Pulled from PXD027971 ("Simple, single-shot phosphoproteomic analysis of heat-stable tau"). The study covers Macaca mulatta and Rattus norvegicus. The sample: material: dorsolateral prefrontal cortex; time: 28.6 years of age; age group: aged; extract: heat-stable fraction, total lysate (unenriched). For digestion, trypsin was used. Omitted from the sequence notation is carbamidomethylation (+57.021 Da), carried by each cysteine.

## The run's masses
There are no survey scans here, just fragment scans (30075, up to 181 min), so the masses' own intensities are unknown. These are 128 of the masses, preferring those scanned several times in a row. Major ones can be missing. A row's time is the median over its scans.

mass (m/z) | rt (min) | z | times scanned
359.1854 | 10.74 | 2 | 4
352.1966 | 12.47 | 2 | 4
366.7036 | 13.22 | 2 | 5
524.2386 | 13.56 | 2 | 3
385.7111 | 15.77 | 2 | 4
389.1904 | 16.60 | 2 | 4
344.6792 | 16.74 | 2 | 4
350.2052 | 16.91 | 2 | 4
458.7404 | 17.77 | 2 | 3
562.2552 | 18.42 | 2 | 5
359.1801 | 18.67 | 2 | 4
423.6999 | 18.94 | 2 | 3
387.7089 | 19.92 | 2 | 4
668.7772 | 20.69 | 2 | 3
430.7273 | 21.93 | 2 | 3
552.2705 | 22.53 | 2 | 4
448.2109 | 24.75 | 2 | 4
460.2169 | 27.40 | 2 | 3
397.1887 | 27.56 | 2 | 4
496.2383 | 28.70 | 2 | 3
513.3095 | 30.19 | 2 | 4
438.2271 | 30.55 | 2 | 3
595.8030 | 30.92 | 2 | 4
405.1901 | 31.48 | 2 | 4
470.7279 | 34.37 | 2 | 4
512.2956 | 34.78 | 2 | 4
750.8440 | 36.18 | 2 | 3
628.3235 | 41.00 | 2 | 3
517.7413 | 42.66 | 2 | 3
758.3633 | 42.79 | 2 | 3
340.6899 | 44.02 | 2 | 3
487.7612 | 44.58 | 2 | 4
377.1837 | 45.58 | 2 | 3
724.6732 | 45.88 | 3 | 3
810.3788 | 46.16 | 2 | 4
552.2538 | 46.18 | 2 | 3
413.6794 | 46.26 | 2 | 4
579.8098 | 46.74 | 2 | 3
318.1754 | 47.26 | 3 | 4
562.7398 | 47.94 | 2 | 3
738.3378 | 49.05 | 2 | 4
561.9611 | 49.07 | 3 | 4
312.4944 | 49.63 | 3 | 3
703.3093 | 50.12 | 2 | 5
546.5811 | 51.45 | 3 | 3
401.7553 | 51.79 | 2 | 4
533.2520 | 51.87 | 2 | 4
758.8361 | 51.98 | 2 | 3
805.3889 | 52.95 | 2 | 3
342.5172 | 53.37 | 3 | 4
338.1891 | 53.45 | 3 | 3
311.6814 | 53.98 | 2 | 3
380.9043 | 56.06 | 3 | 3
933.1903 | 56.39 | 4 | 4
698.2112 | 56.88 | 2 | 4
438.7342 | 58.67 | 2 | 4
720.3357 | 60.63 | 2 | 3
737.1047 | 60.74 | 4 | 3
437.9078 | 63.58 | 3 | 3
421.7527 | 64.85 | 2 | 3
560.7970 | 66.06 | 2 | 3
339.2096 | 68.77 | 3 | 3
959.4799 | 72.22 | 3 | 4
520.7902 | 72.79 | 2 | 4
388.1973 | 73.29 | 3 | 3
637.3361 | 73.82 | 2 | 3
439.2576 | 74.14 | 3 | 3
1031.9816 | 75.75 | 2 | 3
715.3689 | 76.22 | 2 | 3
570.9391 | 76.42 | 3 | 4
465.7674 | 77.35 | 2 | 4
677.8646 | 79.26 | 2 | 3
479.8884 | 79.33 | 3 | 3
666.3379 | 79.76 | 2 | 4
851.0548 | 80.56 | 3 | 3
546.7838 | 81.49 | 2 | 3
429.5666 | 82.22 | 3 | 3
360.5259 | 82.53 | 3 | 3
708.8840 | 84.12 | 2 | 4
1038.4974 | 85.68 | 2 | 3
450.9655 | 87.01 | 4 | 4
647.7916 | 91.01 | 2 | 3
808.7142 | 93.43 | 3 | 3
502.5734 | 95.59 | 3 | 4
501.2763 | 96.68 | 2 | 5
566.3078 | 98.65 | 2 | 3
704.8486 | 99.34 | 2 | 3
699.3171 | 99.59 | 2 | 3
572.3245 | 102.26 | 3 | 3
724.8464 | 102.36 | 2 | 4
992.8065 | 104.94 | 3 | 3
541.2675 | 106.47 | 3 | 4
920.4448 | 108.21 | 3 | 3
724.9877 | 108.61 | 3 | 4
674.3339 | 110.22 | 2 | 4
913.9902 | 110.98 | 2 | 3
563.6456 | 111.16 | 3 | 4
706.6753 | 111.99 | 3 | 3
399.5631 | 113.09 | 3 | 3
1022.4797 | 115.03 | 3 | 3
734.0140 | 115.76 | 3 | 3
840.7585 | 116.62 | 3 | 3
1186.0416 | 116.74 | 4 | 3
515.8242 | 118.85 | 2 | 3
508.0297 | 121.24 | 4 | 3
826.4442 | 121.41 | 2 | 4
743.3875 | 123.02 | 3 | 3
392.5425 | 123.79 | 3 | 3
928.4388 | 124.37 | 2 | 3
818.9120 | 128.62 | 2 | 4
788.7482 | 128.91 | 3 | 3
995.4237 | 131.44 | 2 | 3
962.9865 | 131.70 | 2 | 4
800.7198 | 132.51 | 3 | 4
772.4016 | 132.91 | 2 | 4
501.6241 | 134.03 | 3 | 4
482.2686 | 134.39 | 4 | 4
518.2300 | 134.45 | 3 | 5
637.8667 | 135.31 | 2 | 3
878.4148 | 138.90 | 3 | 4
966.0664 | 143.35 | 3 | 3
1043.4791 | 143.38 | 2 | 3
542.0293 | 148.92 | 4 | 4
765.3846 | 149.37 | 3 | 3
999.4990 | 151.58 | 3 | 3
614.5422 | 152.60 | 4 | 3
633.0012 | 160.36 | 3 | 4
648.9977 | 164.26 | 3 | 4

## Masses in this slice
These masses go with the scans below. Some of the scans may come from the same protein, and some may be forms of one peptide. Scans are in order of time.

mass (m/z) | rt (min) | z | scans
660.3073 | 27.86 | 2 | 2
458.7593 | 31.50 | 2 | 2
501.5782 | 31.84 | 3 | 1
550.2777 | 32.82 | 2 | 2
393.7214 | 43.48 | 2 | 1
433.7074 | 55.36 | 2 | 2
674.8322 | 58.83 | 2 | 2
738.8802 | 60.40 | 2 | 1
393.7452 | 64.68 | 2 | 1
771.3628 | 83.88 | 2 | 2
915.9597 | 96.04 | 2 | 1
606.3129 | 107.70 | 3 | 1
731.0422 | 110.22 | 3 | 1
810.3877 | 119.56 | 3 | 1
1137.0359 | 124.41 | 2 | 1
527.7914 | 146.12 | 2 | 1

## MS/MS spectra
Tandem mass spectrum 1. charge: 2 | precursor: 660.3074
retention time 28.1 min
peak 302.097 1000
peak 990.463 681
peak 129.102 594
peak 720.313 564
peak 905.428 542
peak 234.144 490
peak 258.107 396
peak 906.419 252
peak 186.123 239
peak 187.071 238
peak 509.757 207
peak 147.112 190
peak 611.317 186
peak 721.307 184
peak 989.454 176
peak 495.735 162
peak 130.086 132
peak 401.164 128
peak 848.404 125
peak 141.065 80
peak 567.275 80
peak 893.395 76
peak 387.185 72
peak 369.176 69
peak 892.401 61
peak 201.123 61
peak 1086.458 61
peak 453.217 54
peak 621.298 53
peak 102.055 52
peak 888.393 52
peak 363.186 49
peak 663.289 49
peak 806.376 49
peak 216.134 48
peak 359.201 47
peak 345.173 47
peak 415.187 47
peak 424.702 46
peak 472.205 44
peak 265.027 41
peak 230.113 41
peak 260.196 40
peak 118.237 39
Ion assignments: y1 +K at 147.112, y2 +S at 234.144, y3 +E at 363.186, y6 +GNE at 663.289, y7 +G at 720.313, y8 +K at 848.404, y8++ at 424.702, y9 +G at 905.428, y9++ at 453.217, y10++ +L at 509.757, y11++ +D at 567.275, b2 +AD at 187.071, b3 +D at 302.097, b4 +L at 415.187, b5 +G at 472.205, b11 at 1086.458, y1-H2O at 129.102, y1-NH3 at 130.086, y2-H2O at 216.134, y3-H2O at 345.173, y9-NH3 at 888.393, a4 at 387.185, internal GK at 186.123, internal DDLG at 401.164, imm(E) at 102.055
Plausible peptides:
- ADDLGKGGNEESK 99%
Source protein: Superoxide dismutase [Cu-Zn] (SOD1, Q8HXQ0)

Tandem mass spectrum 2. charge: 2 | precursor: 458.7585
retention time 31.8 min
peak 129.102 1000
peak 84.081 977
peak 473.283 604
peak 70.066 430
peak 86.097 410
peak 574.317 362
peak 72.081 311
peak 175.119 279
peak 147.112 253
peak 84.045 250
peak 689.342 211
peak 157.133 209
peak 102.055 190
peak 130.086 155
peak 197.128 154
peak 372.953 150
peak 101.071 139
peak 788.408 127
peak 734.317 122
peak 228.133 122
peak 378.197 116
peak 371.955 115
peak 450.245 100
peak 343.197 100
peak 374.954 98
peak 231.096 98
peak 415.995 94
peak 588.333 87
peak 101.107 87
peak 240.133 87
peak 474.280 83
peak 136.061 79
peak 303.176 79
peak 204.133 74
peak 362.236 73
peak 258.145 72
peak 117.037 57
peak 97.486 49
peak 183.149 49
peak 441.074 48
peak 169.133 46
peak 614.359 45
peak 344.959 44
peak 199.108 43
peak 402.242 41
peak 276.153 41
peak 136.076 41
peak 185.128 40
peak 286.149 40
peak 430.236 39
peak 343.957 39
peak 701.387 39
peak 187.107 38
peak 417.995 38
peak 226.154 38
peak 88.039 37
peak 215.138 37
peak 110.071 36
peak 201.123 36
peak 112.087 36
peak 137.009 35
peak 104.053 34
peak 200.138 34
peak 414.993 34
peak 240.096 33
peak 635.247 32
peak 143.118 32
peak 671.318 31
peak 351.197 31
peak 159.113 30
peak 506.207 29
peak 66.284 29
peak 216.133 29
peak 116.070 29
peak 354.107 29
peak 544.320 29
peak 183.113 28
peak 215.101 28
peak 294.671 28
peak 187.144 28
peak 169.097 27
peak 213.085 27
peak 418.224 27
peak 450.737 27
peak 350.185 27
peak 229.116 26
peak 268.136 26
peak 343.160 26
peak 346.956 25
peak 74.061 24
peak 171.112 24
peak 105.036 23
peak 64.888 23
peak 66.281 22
Ion assignments: y1 +K at 147.112, y2 +G at 204.133, y4 +SS at 378.197, y6 +PV at 574.317, y7 +D at 689.342, y8 +V at 788.408, b3 +KVD at 343.197, y1-H2O at 129.102, y1-NH3 at 130.086, y2-NH3 at 187.107, a1 at 101.107, p-NH3++ at 450.245, imm(P) at 70.066, imm(V) at 72.081, imm(K-NH3) at 84.081, imm(D) at 88.039
Plausible peptides:
- KVDPVSSGK 99%
Source protein: G protein regulated inducer of neurite outgrowth 1 (GPRIN1, F6Z5B6)

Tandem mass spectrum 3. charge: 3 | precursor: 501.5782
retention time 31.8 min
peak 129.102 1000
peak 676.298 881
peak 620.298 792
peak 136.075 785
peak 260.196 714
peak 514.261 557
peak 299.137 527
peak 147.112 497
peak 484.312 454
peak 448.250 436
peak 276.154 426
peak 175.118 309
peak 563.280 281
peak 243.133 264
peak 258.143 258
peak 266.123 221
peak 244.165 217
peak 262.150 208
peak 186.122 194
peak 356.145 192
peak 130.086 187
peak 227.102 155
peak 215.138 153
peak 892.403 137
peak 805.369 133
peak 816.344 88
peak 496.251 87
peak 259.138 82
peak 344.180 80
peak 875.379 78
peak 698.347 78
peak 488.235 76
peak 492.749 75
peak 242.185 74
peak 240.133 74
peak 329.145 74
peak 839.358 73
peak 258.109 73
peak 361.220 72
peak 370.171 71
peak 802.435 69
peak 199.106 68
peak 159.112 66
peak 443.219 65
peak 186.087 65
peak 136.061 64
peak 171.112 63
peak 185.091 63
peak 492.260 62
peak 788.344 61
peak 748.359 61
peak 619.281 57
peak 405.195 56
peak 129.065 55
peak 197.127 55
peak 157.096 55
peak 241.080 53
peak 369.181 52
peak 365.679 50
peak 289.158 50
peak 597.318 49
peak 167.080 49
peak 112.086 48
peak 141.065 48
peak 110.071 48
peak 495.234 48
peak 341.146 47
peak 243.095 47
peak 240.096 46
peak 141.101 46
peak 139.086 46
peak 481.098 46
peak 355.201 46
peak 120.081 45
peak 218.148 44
Ion assignments: y1 +R at 175.118, y2 +S at 262.150, y3 +V at 361.220, y4 +S at 448.250, y5 +D at 563.280, y6 +G at 620.298, y7 +Q at 748.359, y8 +G at 805.369, y9 +S at 892.403, y10++ +P at 495.234, b2 +GK at 186.122, b5 +ADA at 443.219, b6 +A at 514.261, b8 +PS at 698.347, y7-H2O++ at 365.679, y8-NH3 at 788.344, y9-NH3 at 875.379, b3-NH3 at 240.133, b3-H2O++ at 120.081, b6-H2O at 496.251, b9-H2O++ at 369.181, internal ADA at 258.109, internal ADAA at 329.145, internal PSGQ at 370.171, imm(R-NH3) at 112.086
Plausible peptides:
- GKADAAPSGQGDSVSR 99%
Source protein: G protein regulated inducer of neurite outgrowth 1 (GPRIN1, F6Z5B6)

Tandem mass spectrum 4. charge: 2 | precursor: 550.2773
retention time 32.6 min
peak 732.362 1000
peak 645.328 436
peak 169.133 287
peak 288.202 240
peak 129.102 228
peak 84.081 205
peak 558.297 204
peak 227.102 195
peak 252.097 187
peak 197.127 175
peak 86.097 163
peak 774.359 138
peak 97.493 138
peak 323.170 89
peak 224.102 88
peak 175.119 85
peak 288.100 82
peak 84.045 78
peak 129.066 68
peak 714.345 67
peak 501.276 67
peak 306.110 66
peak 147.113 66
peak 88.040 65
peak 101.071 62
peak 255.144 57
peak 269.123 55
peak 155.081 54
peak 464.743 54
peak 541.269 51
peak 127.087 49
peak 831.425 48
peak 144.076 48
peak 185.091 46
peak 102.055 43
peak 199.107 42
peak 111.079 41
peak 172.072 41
Ion assignments: y1 +R at 175.119, y5 at 501.276, y6 +G at 558.297, y7 +S at 645.328, y7++ at 323.170, y8 +S at 732.362, y9 +V at 831.425, y10++ +P at 464.743, b2 +NG at 172.072, b3 +P at 269.123, y2-NH3 at 255.144, y8-H2O at 714.345, b3-NH3 at 252.097, a2 at 144.076, p-H2O++ at 541.269, internal GA-CO at 101.071, internal GP-CO at 127.087, internal GA at 129.066, internal GP at 155.081, internal PV-CO at 169.133, internal PV at 197.127
Plausible peptides:
- NGPVSSGTGAPR 99%
Source protein: G protein regulated inducer of neurite outgrowth 1 (GPRIN1, F6Z5B6)

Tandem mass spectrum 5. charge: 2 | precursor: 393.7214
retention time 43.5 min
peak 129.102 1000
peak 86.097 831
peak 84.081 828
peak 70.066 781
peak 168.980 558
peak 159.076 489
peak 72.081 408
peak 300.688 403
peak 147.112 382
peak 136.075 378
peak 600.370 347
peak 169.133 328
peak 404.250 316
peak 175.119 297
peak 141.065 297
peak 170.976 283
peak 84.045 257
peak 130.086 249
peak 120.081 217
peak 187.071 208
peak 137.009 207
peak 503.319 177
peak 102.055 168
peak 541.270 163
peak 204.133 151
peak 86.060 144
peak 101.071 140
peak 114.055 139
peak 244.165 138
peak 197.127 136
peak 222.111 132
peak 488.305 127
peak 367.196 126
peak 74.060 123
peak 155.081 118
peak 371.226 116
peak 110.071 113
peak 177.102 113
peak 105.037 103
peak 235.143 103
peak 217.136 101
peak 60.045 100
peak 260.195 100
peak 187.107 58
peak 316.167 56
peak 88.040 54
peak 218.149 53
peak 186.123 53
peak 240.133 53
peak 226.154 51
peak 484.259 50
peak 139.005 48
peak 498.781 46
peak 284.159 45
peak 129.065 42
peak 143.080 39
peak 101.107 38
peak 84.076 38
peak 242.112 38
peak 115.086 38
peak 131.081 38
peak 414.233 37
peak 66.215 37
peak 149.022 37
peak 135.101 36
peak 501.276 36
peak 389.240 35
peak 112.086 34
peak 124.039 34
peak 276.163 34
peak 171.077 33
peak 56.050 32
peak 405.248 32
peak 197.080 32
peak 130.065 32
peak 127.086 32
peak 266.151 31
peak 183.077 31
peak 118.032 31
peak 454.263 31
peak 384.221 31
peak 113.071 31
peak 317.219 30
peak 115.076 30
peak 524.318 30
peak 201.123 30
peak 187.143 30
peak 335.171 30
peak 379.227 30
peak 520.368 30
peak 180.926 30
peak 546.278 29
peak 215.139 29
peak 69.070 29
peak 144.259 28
Ion assignments: y1 +K at 147.112, y2 +G at 204.133, y3 +L at 317.219, y4 +S at 404.250, y5 +V at 503.319, y6 +P at 600.370, y6++ at 300.688, b2 +GE at 187.071, y1-H2O at 129.102, y1-NH3 at 130.086, y2-H2O at 186.123, y2-NH3 at 187.107, a2 at 159.076, internal PVS-H2O at 266.151, internal PVS at 284.159, internal PVSLG at 454.263, imm(S) at 60.045, imm(P) at 70.066, imm(V) at 72.081, imm(E-H2O) at 84.045, imm(K-NH3) at 84.081, imm(L/I) at 86.097, imm(K) at 101.107, imm(E) at 102.055
Plausible peptides:
- GEPVSLGK 99%
Source protein: G protein regulated inducer of neurite outgrowth 1 (GPRIN1, F6Z5B6)

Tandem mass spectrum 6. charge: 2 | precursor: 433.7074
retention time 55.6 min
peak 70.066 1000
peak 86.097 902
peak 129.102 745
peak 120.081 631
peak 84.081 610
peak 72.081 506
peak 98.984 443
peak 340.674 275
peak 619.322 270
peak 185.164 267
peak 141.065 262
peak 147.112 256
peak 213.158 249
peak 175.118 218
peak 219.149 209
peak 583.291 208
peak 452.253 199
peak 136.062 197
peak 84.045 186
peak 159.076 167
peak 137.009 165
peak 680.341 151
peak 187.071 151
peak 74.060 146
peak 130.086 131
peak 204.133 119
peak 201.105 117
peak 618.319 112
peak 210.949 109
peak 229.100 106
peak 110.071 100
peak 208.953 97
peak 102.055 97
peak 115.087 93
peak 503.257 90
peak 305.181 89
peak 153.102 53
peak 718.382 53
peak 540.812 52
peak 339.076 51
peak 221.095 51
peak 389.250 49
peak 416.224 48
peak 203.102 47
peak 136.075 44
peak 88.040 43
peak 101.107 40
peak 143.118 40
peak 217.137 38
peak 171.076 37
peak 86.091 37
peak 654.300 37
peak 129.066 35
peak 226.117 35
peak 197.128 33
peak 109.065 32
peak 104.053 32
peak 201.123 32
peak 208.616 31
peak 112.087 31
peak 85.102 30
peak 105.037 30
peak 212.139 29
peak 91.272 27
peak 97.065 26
Ion assignments: y1 +K at 147.112, y2 +G at 204.133, y3 +T at 305.181, y4 +F at 452.253, y5 +M at 583.291, y6 +P at 680.341, y6++ at 340.674, b2 +AD at 187.071, y1-H2O at 129.102, y1-NH3 at 130.086, a2 at 159.076, imm(P) at 70.066, imm(T) at 74.060, imm(K-NH3) at 84.081, imm(D) at 88.040, imm(K) at 101.107, imm(M) at 104.053, imm(F) at 120.081
Plausible peptides:
- ADPMFTGK 99%
Source protein: G protein regulated inducer of neurite outgrowth 1 (GPRIN1, F6Z5B6)

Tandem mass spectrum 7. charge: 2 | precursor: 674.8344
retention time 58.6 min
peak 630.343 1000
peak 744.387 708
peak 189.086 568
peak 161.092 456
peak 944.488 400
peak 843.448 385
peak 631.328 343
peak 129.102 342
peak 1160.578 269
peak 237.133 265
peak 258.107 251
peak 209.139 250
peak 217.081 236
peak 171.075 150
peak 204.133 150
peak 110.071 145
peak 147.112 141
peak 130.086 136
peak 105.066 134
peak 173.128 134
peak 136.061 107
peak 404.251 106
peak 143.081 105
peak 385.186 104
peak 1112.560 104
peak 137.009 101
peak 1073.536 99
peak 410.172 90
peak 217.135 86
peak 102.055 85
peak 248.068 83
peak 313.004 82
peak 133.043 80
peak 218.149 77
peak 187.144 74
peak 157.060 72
Ion assignments: y1 +K at 147.112, y2 +G at 204.133, y4 +SL at 404.251, y6 +PE at 630.343, y7 +N at 744.387, y8 +V at 843.448, y9 +T at 944.488, y10 +E at 1073.536, y11 +S at 1160.578, b2 +TS at 189.086, y1-H2O at 129.102, y1-NH3 at 130.086, b2-H2O at 171.075, b3-H2O at 258.107, a2 at 161.092, internal SE at 217.081, imm(E) at 102.055
Plausible peptides:
- TSSETVNPESLGK 99%
Source protein: G protein regulated inducer of neurite outgrowth 1 (GPRIN1, F6Z5B6)

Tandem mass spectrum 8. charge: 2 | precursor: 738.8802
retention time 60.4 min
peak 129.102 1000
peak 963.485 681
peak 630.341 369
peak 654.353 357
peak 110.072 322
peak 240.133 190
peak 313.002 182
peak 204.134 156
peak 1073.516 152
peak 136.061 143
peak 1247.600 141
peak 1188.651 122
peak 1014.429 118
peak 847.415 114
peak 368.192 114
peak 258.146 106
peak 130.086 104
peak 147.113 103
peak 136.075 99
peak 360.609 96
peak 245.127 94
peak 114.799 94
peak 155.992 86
Compared with scan 7, this peptide measures about 128.09 Da heavier. Recurring here: that scan's y1, y2 and y6.
Ion assignments: y1 +K at 147.113, y2 +G at 204.134, y6 at 630.341, y12 at 1247.600, b8 at 847.415, b10 +PE at 1073.516, y1-H2O at 129.102, y1-NH3 at 130.086, internal SLG-H2O at 240.133, internal SLG at 258.146
Plausible peptides:
- KTSSETVNPESLGK 90%
Source protein: G protein regulated inducer of neurite outgrowth 1 (GPRIN1, F6Z5B6)

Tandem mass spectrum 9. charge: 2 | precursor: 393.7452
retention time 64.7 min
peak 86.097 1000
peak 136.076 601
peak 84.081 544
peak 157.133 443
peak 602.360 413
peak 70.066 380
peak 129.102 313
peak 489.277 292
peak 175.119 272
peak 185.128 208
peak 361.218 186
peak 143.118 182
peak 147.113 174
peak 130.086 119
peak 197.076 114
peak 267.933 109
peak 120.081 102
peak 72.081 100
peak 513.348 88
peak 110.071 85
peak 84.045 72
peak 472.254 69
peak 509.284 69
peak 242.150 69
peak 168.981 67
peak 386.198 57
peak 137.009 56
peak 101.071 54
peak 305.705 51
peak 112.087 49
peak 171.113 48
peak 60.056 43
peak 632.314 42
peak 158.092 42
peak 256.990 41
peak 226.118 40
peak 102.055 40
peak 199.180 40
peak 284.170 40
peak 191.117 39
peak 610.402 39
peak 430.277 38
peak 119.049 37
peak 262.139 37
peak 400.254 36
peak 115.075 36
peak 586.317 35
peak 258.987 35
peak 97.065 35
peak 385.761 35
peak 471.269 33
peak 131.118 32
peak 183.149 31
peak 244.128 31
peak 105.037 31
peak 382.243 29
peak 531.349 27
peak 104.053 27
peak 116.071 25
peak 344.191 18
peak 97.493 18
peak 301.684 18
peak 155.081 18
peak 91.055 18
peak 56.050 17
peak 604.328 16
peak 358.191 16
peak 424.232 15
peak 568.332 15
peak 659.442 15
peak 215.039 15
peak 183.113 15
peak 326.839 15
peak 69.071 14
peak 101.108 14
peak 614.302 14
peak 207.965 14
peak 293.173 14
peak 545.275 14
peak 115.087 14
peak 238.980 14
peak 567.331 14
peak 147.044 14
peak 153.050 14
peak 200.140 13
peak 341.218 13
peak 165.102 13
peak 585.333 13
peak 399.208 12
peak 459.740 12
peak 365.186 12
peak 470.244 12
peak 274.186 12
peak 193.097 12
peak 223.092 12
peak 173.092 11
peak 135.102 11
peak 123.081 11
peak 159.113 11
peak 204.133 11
Ion assignments: y1 +R at 175.119, y2 +V at 274.186, y3 +S at 361.218, y4 +Q at 489.277, y5 +L at 602.360, y5++ at 301.684, b2 +AL at 185.128, y1-NH3 at 158.092, y3-NH3 at 344.191, y4-H2O at 471.269, y4-NH3 at 472.254, y5-NH3 at 585.333, y5-NH3++ at 293.173, a2 at 157.133, imm(V) at 72.081, imm(Q-NH3) at 84.045, imm(L/I) at 86.097, imm(Q) at 101.071, imm(R-NH3) at 112.087
Plausible peptides:
- ALLQSVR 75%
Source protein: G protein regulated inducer of neurite outgrowth 1 (GPRIN1, F6Z5B6), if the peptide is right

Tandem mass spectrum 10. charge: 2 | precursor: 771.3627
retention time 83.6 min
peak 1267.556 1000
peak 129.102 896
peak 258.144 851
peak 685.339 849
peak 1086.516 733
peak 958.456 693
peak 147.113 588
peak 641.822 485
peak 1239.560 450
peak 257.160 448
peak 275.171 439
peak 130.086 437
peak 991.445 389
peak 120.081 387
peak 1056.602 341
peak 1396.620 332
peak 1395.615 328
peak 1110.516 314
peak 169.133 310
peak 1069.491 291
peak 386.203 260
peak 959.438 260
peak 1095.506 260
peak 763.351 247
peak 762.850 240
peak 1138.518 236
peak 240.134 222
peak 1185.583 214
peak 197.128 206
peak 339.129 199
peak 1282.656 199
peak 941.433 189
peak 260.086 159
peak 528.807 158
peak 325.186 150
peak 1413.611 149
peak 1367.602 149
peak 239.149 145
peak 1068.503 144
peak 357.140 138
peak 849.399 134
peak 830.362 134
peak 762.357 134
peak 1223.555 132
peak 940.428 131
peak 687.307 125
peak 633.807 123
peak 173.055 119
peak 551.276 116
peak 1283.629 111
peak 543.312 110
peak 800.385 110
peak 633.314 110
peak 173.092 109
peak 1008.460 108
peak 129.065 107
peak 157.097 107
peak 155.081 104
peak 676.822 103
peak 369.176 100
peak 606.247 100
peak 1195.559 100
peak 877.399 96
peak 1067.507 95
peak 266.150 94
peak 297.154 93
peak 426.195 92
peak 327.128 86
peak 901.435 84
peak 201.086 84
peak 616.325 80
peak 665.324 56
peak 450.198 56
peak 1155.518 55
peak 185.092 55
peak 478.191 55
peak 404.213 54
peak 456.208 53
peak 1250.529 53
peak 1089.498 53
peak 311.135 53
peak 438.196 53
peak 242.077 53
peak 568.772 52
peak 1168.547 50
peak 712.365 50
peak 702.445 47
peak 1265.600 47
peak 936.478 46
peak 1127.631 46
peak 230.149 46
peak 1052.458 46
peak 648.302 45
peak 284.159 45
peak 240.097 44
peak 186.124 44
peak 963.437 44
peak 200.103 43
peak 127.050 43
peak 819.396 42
Ion assignments: none
Plausible peptides: unassigned

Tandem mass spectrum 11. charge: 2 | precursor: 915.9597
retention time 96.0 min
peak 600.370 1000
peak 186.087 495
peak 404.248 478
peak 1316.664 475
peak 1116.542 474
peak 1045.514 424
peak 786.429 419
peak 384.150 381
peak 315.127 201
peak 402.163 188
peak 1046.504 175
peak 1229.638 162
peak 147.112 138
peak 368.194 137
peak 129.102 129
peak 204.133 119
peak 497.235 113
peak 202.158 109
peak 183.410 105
Compared with scan 5, the neutral mass is about 1044.48 Da heavier. Shared peaks include that scan's y1, y2, y4 and y6.
Ion assignments: y1 +K at 147.112, y2 +G at 204.133, y4 +SL at 404.248, y6 +PV at 600.370, y8 +GE at 786.429, y11 +SGN(+0.98) at 1045.514, y12 +A at 1116.542, y13 +L at 1229.638, y14 +S at 1316.664, b2 +NA at 186.087, b3 +E at 315.127, b4 +S at 402.163, y1-H2O at 129.102, b4-H2O at 384.150, b5-H2O at 497.235
Plausible peptides:
- NAESISLASGN(+0.98)GEPVSLGK 98%
Source protein: G protein regulated inducer of neurite outgrowth 1 (GPRIN1, F6Z5B6)

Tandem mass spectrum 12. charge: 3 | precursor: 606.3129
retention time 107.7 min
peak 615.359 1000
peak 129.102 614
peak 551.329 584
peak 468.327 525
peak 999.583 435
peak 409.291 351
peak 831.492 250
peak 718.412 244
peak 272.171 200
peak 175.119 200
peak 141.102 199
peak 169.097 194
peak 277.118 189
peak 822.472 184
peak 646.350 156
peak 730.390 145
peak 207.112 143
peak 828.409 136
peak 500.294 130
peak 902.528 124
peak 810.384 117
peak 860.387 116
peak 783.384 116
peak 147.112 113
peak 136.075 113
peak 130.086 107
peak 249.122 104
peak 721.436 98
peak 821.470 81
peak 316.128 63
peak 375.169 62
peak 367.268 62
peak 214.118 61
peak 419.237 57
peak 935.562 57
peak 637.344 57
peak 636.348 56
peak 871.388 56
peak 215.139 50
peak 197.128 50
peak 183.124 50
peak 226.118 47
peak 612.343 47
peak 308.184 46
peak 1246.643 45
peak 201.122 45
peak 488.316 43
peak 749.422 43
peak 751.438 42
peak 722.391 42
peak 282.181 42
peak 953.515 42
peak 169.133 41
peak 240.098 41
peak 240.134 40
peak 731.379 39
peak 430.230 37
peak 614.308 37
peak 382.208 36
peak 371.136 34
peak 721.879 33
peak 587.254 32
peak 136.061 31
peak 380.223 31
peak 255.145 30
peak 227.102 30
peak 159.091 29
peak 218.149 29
Ion assignments: y1 +R at 175.119, y2 +P at 272.171, y3 +F at 419.237, y5 +PV at 615.359, y5++ at 308.184, y6 +D at 730.390, y11 at 1246.643, y13++ +PV at 721.879, b3 +KMD at 375.169, b8 at 860.387, y2-NH3 at 255.145, y4-H2O at 500.294, internal SDKV at 430.230
Plausible peptides:
- KMDPVSSDKVDPVFPR 98%
Source protein: G protein regulated inducer of neurite outgrowth 1 (GPRIN1, F6Z5B6)

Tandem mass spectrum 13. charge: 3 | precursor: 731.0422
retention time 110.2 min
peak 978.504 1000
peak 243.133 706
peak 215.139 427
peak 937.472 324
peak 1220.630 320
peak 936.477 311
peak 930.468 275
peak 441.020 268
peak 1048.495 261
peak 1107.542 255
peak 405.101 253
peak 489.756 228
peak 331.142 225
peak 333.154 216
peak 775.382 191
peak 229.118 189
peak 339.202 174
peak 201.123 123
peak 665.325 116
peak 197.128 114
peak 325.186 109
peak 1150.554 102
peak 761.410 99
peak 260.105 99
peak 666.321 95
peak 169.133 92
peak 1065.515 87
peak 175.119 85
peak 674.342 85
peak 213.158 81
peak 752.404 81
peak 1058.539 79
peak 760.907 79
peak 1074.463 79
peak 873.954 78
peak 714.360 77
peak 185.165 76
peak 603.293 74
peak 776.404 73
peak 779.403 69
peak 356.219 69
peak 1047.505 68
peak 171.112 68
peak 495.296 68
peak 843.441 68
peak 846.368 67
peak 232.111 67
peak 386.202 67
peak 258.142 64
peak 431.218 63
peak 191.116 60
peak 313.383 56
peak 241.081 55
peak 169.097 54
Ion assignments: y5 at 666.321, y6 +I at 779.403, y8 +GT at 937.472, y9 +Q at 1065.515, y18+++ at 674.342, b2 +AV at 171.112, b3 +C at 331.142, b8 at 843.441, b9 +S at 930.468, y2-NH3 at 258.142, y3-H2O at 386.202, y9-H2O at 1047.505, y9-NH3 at 1048.495
Plausible peptides:
- AVCVLKGDSPVQGTIN(+0.98)FEQK 50%
- AVCVLKGDSPVQ(+0.98)GTINFEQK 15%
- AVCVLKGDSPVQGTINFEQ(+0.98)K 10%
The doubt is over which residue is modified.
Source protein: Superoxide dismutase [Cu-Zn] (SOD1, Q8HXQ0), if the peptide is right

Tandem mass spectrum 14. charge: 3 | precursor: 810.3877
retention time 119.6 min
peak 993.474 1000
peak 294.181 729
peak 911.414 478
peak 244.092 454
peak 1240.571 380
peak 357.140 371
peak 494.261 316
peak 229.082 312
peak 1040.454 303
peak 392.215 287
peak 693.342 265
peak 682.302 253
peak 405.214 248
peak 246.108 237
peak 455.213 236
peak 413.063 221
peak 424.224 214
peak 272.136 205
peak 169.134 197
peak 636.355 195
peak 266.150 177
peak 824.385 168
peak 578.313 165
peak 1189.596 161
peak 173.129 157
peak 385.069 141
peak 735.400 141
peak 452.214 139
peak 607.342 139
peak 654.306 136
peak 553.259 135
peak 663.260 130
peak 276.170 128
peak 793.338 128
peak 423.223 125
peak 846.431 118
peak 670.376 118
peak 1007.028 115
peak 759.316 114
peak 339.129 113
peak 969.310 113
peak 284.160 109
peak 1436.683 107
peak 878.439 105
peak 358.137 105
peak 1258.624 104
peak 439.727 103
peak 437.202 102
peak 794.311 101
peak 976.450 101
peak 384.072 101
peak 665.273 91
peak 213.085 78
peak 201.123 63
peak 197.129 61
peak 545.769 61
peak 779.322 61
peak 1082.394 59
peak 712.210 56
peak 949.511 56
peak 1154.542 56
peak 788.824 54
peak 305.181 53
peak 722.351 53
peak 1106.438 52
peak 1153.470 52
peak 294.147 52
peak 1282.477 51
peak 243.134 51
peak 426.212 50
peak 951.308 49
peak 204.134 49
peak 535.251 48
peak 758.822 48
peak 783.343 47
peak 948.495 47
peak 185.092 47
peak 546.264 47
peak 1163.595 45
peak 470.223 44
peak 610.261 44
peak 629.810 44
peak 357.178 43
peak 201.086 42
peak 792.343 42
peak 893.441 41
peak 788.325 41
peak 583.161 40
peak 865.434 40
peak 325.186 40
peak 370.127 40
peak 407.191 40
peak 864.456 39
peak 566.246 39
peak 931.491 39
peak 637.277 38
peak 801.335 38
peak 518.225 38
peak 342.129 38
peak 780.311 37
Ion assignments: y2 +GK at 204.134, y3 +T at 305.181, y4 +S at 392.215, y6 +SV at 578.313, y7 +D at 693.342, y8 +M at 824.385, y9 +S at 911.414, y10 +E at 1040.454, y12 +SL at 1240.571, y14 +PV at 1436.683, b2 +RD at 272.136, b4 +PG at 426.212, b6 +PL at 636.355, b9 +GNA at 878.439, b9++ at 439.727, b10 +D at 993.474, b11++ +P at 545.769, b12 +V at 1189.596, b10-NH3 at 976.450, b13-H2O at 1258.624, b13-H2O++ at 629.810, internal STG at 246.108, internal PVS-H2O at 266.150, internal PVS at 284.160, internal GPLG at 325.186, internal GNAD at 358.137
Plausible peptides:
- RDPGPLGNADPVSLESMDSVSTGK 90%
Source protein: G protein regulated inducer of neurite outgrowth 1 (GPRIN1, F6Z5B6)

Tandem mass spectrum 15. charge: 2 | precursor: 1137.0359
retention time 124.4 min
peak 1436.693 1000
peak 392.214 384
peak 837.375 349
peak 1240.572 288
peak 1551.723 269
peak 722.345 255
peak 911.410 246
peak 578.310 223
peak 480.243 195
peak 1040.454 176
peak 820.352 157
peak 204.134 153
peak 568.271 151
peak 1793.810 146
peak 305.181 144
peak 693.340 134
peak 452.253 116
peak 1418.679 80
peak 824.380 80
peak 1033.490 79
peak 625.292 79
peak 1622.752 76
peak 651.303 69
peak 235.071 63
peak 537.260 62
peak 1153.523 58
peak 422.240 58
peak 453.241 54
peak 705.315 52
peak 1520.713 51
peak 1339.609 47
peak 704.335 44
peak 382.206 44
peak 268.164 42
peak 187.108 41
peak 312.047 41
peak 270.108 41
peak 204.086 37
Compared with scan 14, this peptide measures about 156.08 Da lighter. Shared peaks include that scan's y4, y6, y7, y8, y9, y10, y12 and y14. Shifted by that mass: scan 14's b9 to 722.345 (b8 here), b10 to 837.375 (b9 here), b12 to 1033.490 (b11 here).
Ion assignments: y2 +GK at 204.134, y3 +T at 305.181, y4 +S at 392.214, y6 +SV at 578.310, y7 +D at 693.340, y8 +M at 824.380, y9 +S at 911.410, y10 +E at 1040.454, y12 +SL at 1240.572, y14 +PV at 1436.693, y15 +D at 1551.723, y16 +A at 1622.752, y18 +GN at 1793.810, b3 +DPG at 270.108, b5 +PL at 480.243, b6 +G at 537.260, b7 +N at 651.303, b8 +A at 722.345, b9 +D at 837.375, b11 +PV at 1033.490, y2-NH3 at 187.108, y11-H2O++ at 568.271, y14-H2O at 1418.679, b8-H2O at 704.335, b8-NH3 at 705.315, b9-NH3 at 820.352, a5 at 452.253, internal GPL at 268.164, internal PLGN at 382.206, internal PGPLG at 422.240, internal PLGNA at 453.241
Plausible peptides:
- DPGPLGNADPVSLESMDSVSTGK 99%
Source protein: G protein regulated inducer of neurite outgrowth 1 (GPRIN1, F6Z5B6)

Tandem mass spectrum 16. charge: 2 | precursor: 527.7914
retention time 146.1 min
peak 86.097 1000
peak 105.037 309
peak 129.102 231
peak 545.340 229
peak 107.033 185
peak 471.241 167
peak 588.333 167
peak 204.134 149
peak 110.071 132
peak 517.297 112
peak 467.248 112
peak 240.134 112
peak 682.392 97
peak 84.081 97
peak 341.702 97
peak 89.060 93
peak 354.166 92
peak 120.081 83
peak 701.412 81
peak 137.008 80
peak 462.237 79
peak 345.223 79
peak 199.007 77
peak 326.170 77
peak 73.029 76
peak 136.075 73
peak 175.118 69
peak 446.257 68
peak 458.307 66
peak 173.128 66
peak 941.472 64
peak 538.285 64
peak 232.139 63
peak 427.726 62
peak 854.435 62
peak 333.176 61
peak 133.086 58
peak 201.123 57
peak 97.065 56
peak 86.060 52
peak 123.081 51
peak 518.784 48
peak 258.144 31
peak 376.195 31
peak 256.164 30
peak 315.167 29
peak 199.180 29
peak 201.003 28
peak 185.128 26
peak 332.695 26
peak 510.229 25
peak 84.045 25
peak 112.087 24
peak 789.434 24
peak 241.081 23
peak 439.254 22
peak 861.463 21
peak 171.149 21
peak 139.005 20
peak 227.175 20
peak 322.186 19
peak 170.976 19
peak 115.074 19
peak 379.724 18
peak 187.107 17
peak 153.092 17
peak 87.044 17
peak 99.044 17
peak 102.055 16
Ion assignments: y1 +R at 175.118, y2 +G at 232.139, y3 +I at 345.223, y4 +I at 458.307, y5 +S at 545.340, y6 +H at 682.392, y6++ at 341.702, y8++ +GD at 427.726, y9 +S at 941.472, y9++ at 471.241, b2 +LS at 201.123, b3 +G at 258.144, b5 +DH at 510.229, y6-H2O++ at 332.695, y9-H2O++ at 462.237, b3-H2O at 240.134, a2 at 173.128, internal II-CO at 199.180, internal II at 227.175, imm(L/I) at 86.097, imm(H) at 110.071, imm(R-NH3) at 112.087
Plausible peptides:
- LSGDHSIIGR 90%
Source protein: Superoxide dismutase [Cu-Zn] (SOD1, Q8HXQ0)

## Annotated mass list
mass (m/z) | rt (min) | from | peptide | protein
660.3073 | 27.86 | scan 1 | ADDLGKGGNEESK | SOD1
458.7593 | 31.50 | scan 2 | KVDPVSSGK | GPRIN1
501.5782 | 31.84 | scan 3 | GKADAAPSGQGDSVSR | GPRIN1
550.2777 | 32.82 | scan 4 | NGPVSSGTGAPR | GPRIN1
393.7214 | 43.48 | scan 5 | GEPVSLGK | GPRIN1
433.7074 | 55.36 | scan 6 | ADPMFTGK | GPRIN1
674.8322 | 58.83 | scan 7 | TSSETVNPESLGK | GPRIN1
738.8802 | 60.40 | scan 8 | KTSSETVNPESLGK | GPRIN1
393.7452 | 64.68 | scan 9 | ALLQSVR (uncertain) | GPRIN1, if the peptide is right
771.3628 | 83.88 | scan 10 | no label | -
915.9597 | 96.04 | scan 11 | NAESISLASGN(+0.98)GEPVSLGK | GPRIN1
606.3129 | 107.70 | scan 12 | KMDPVSSDKVDPVFPR | GPRIN1
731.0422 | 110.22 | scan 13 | AVCVLKGDSPVQGTIN(+0.98)FEQK (uncertain) | SOD1, if the peptide is right
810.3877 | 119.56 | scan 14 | RDPGPLGNADPVSLESMDSVSTGK | GPRIN1
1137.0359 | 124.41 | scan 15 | DPGPLGNADPVSLESMDSVSTGK | GPRIN1
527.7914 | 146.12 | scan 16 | LSGDHSIIGR | SOD1

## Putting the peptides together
- Scans 1 and 16: 2 peptides of Superoxide dismutase [Cu-Zn] (SOD1, Q8HXQ0). These scans cover residues 107-116 and 124-136 of its 154 residues. Scan 13 may belong here too.
- Scans 2, 3, 4, 5, 6, 7, 8, 11, 12, 14 and 15: 11 peptides of G protein regulated inducer of neurite outgrowth 1 (GPRIN1, F6Z5B6). These scans cover residues 126-133, 189-204, 238-261, 278-289, 356-364, 421-434, 505-520 and 625-643 of its 962 residues. Scan 9 may belong here too.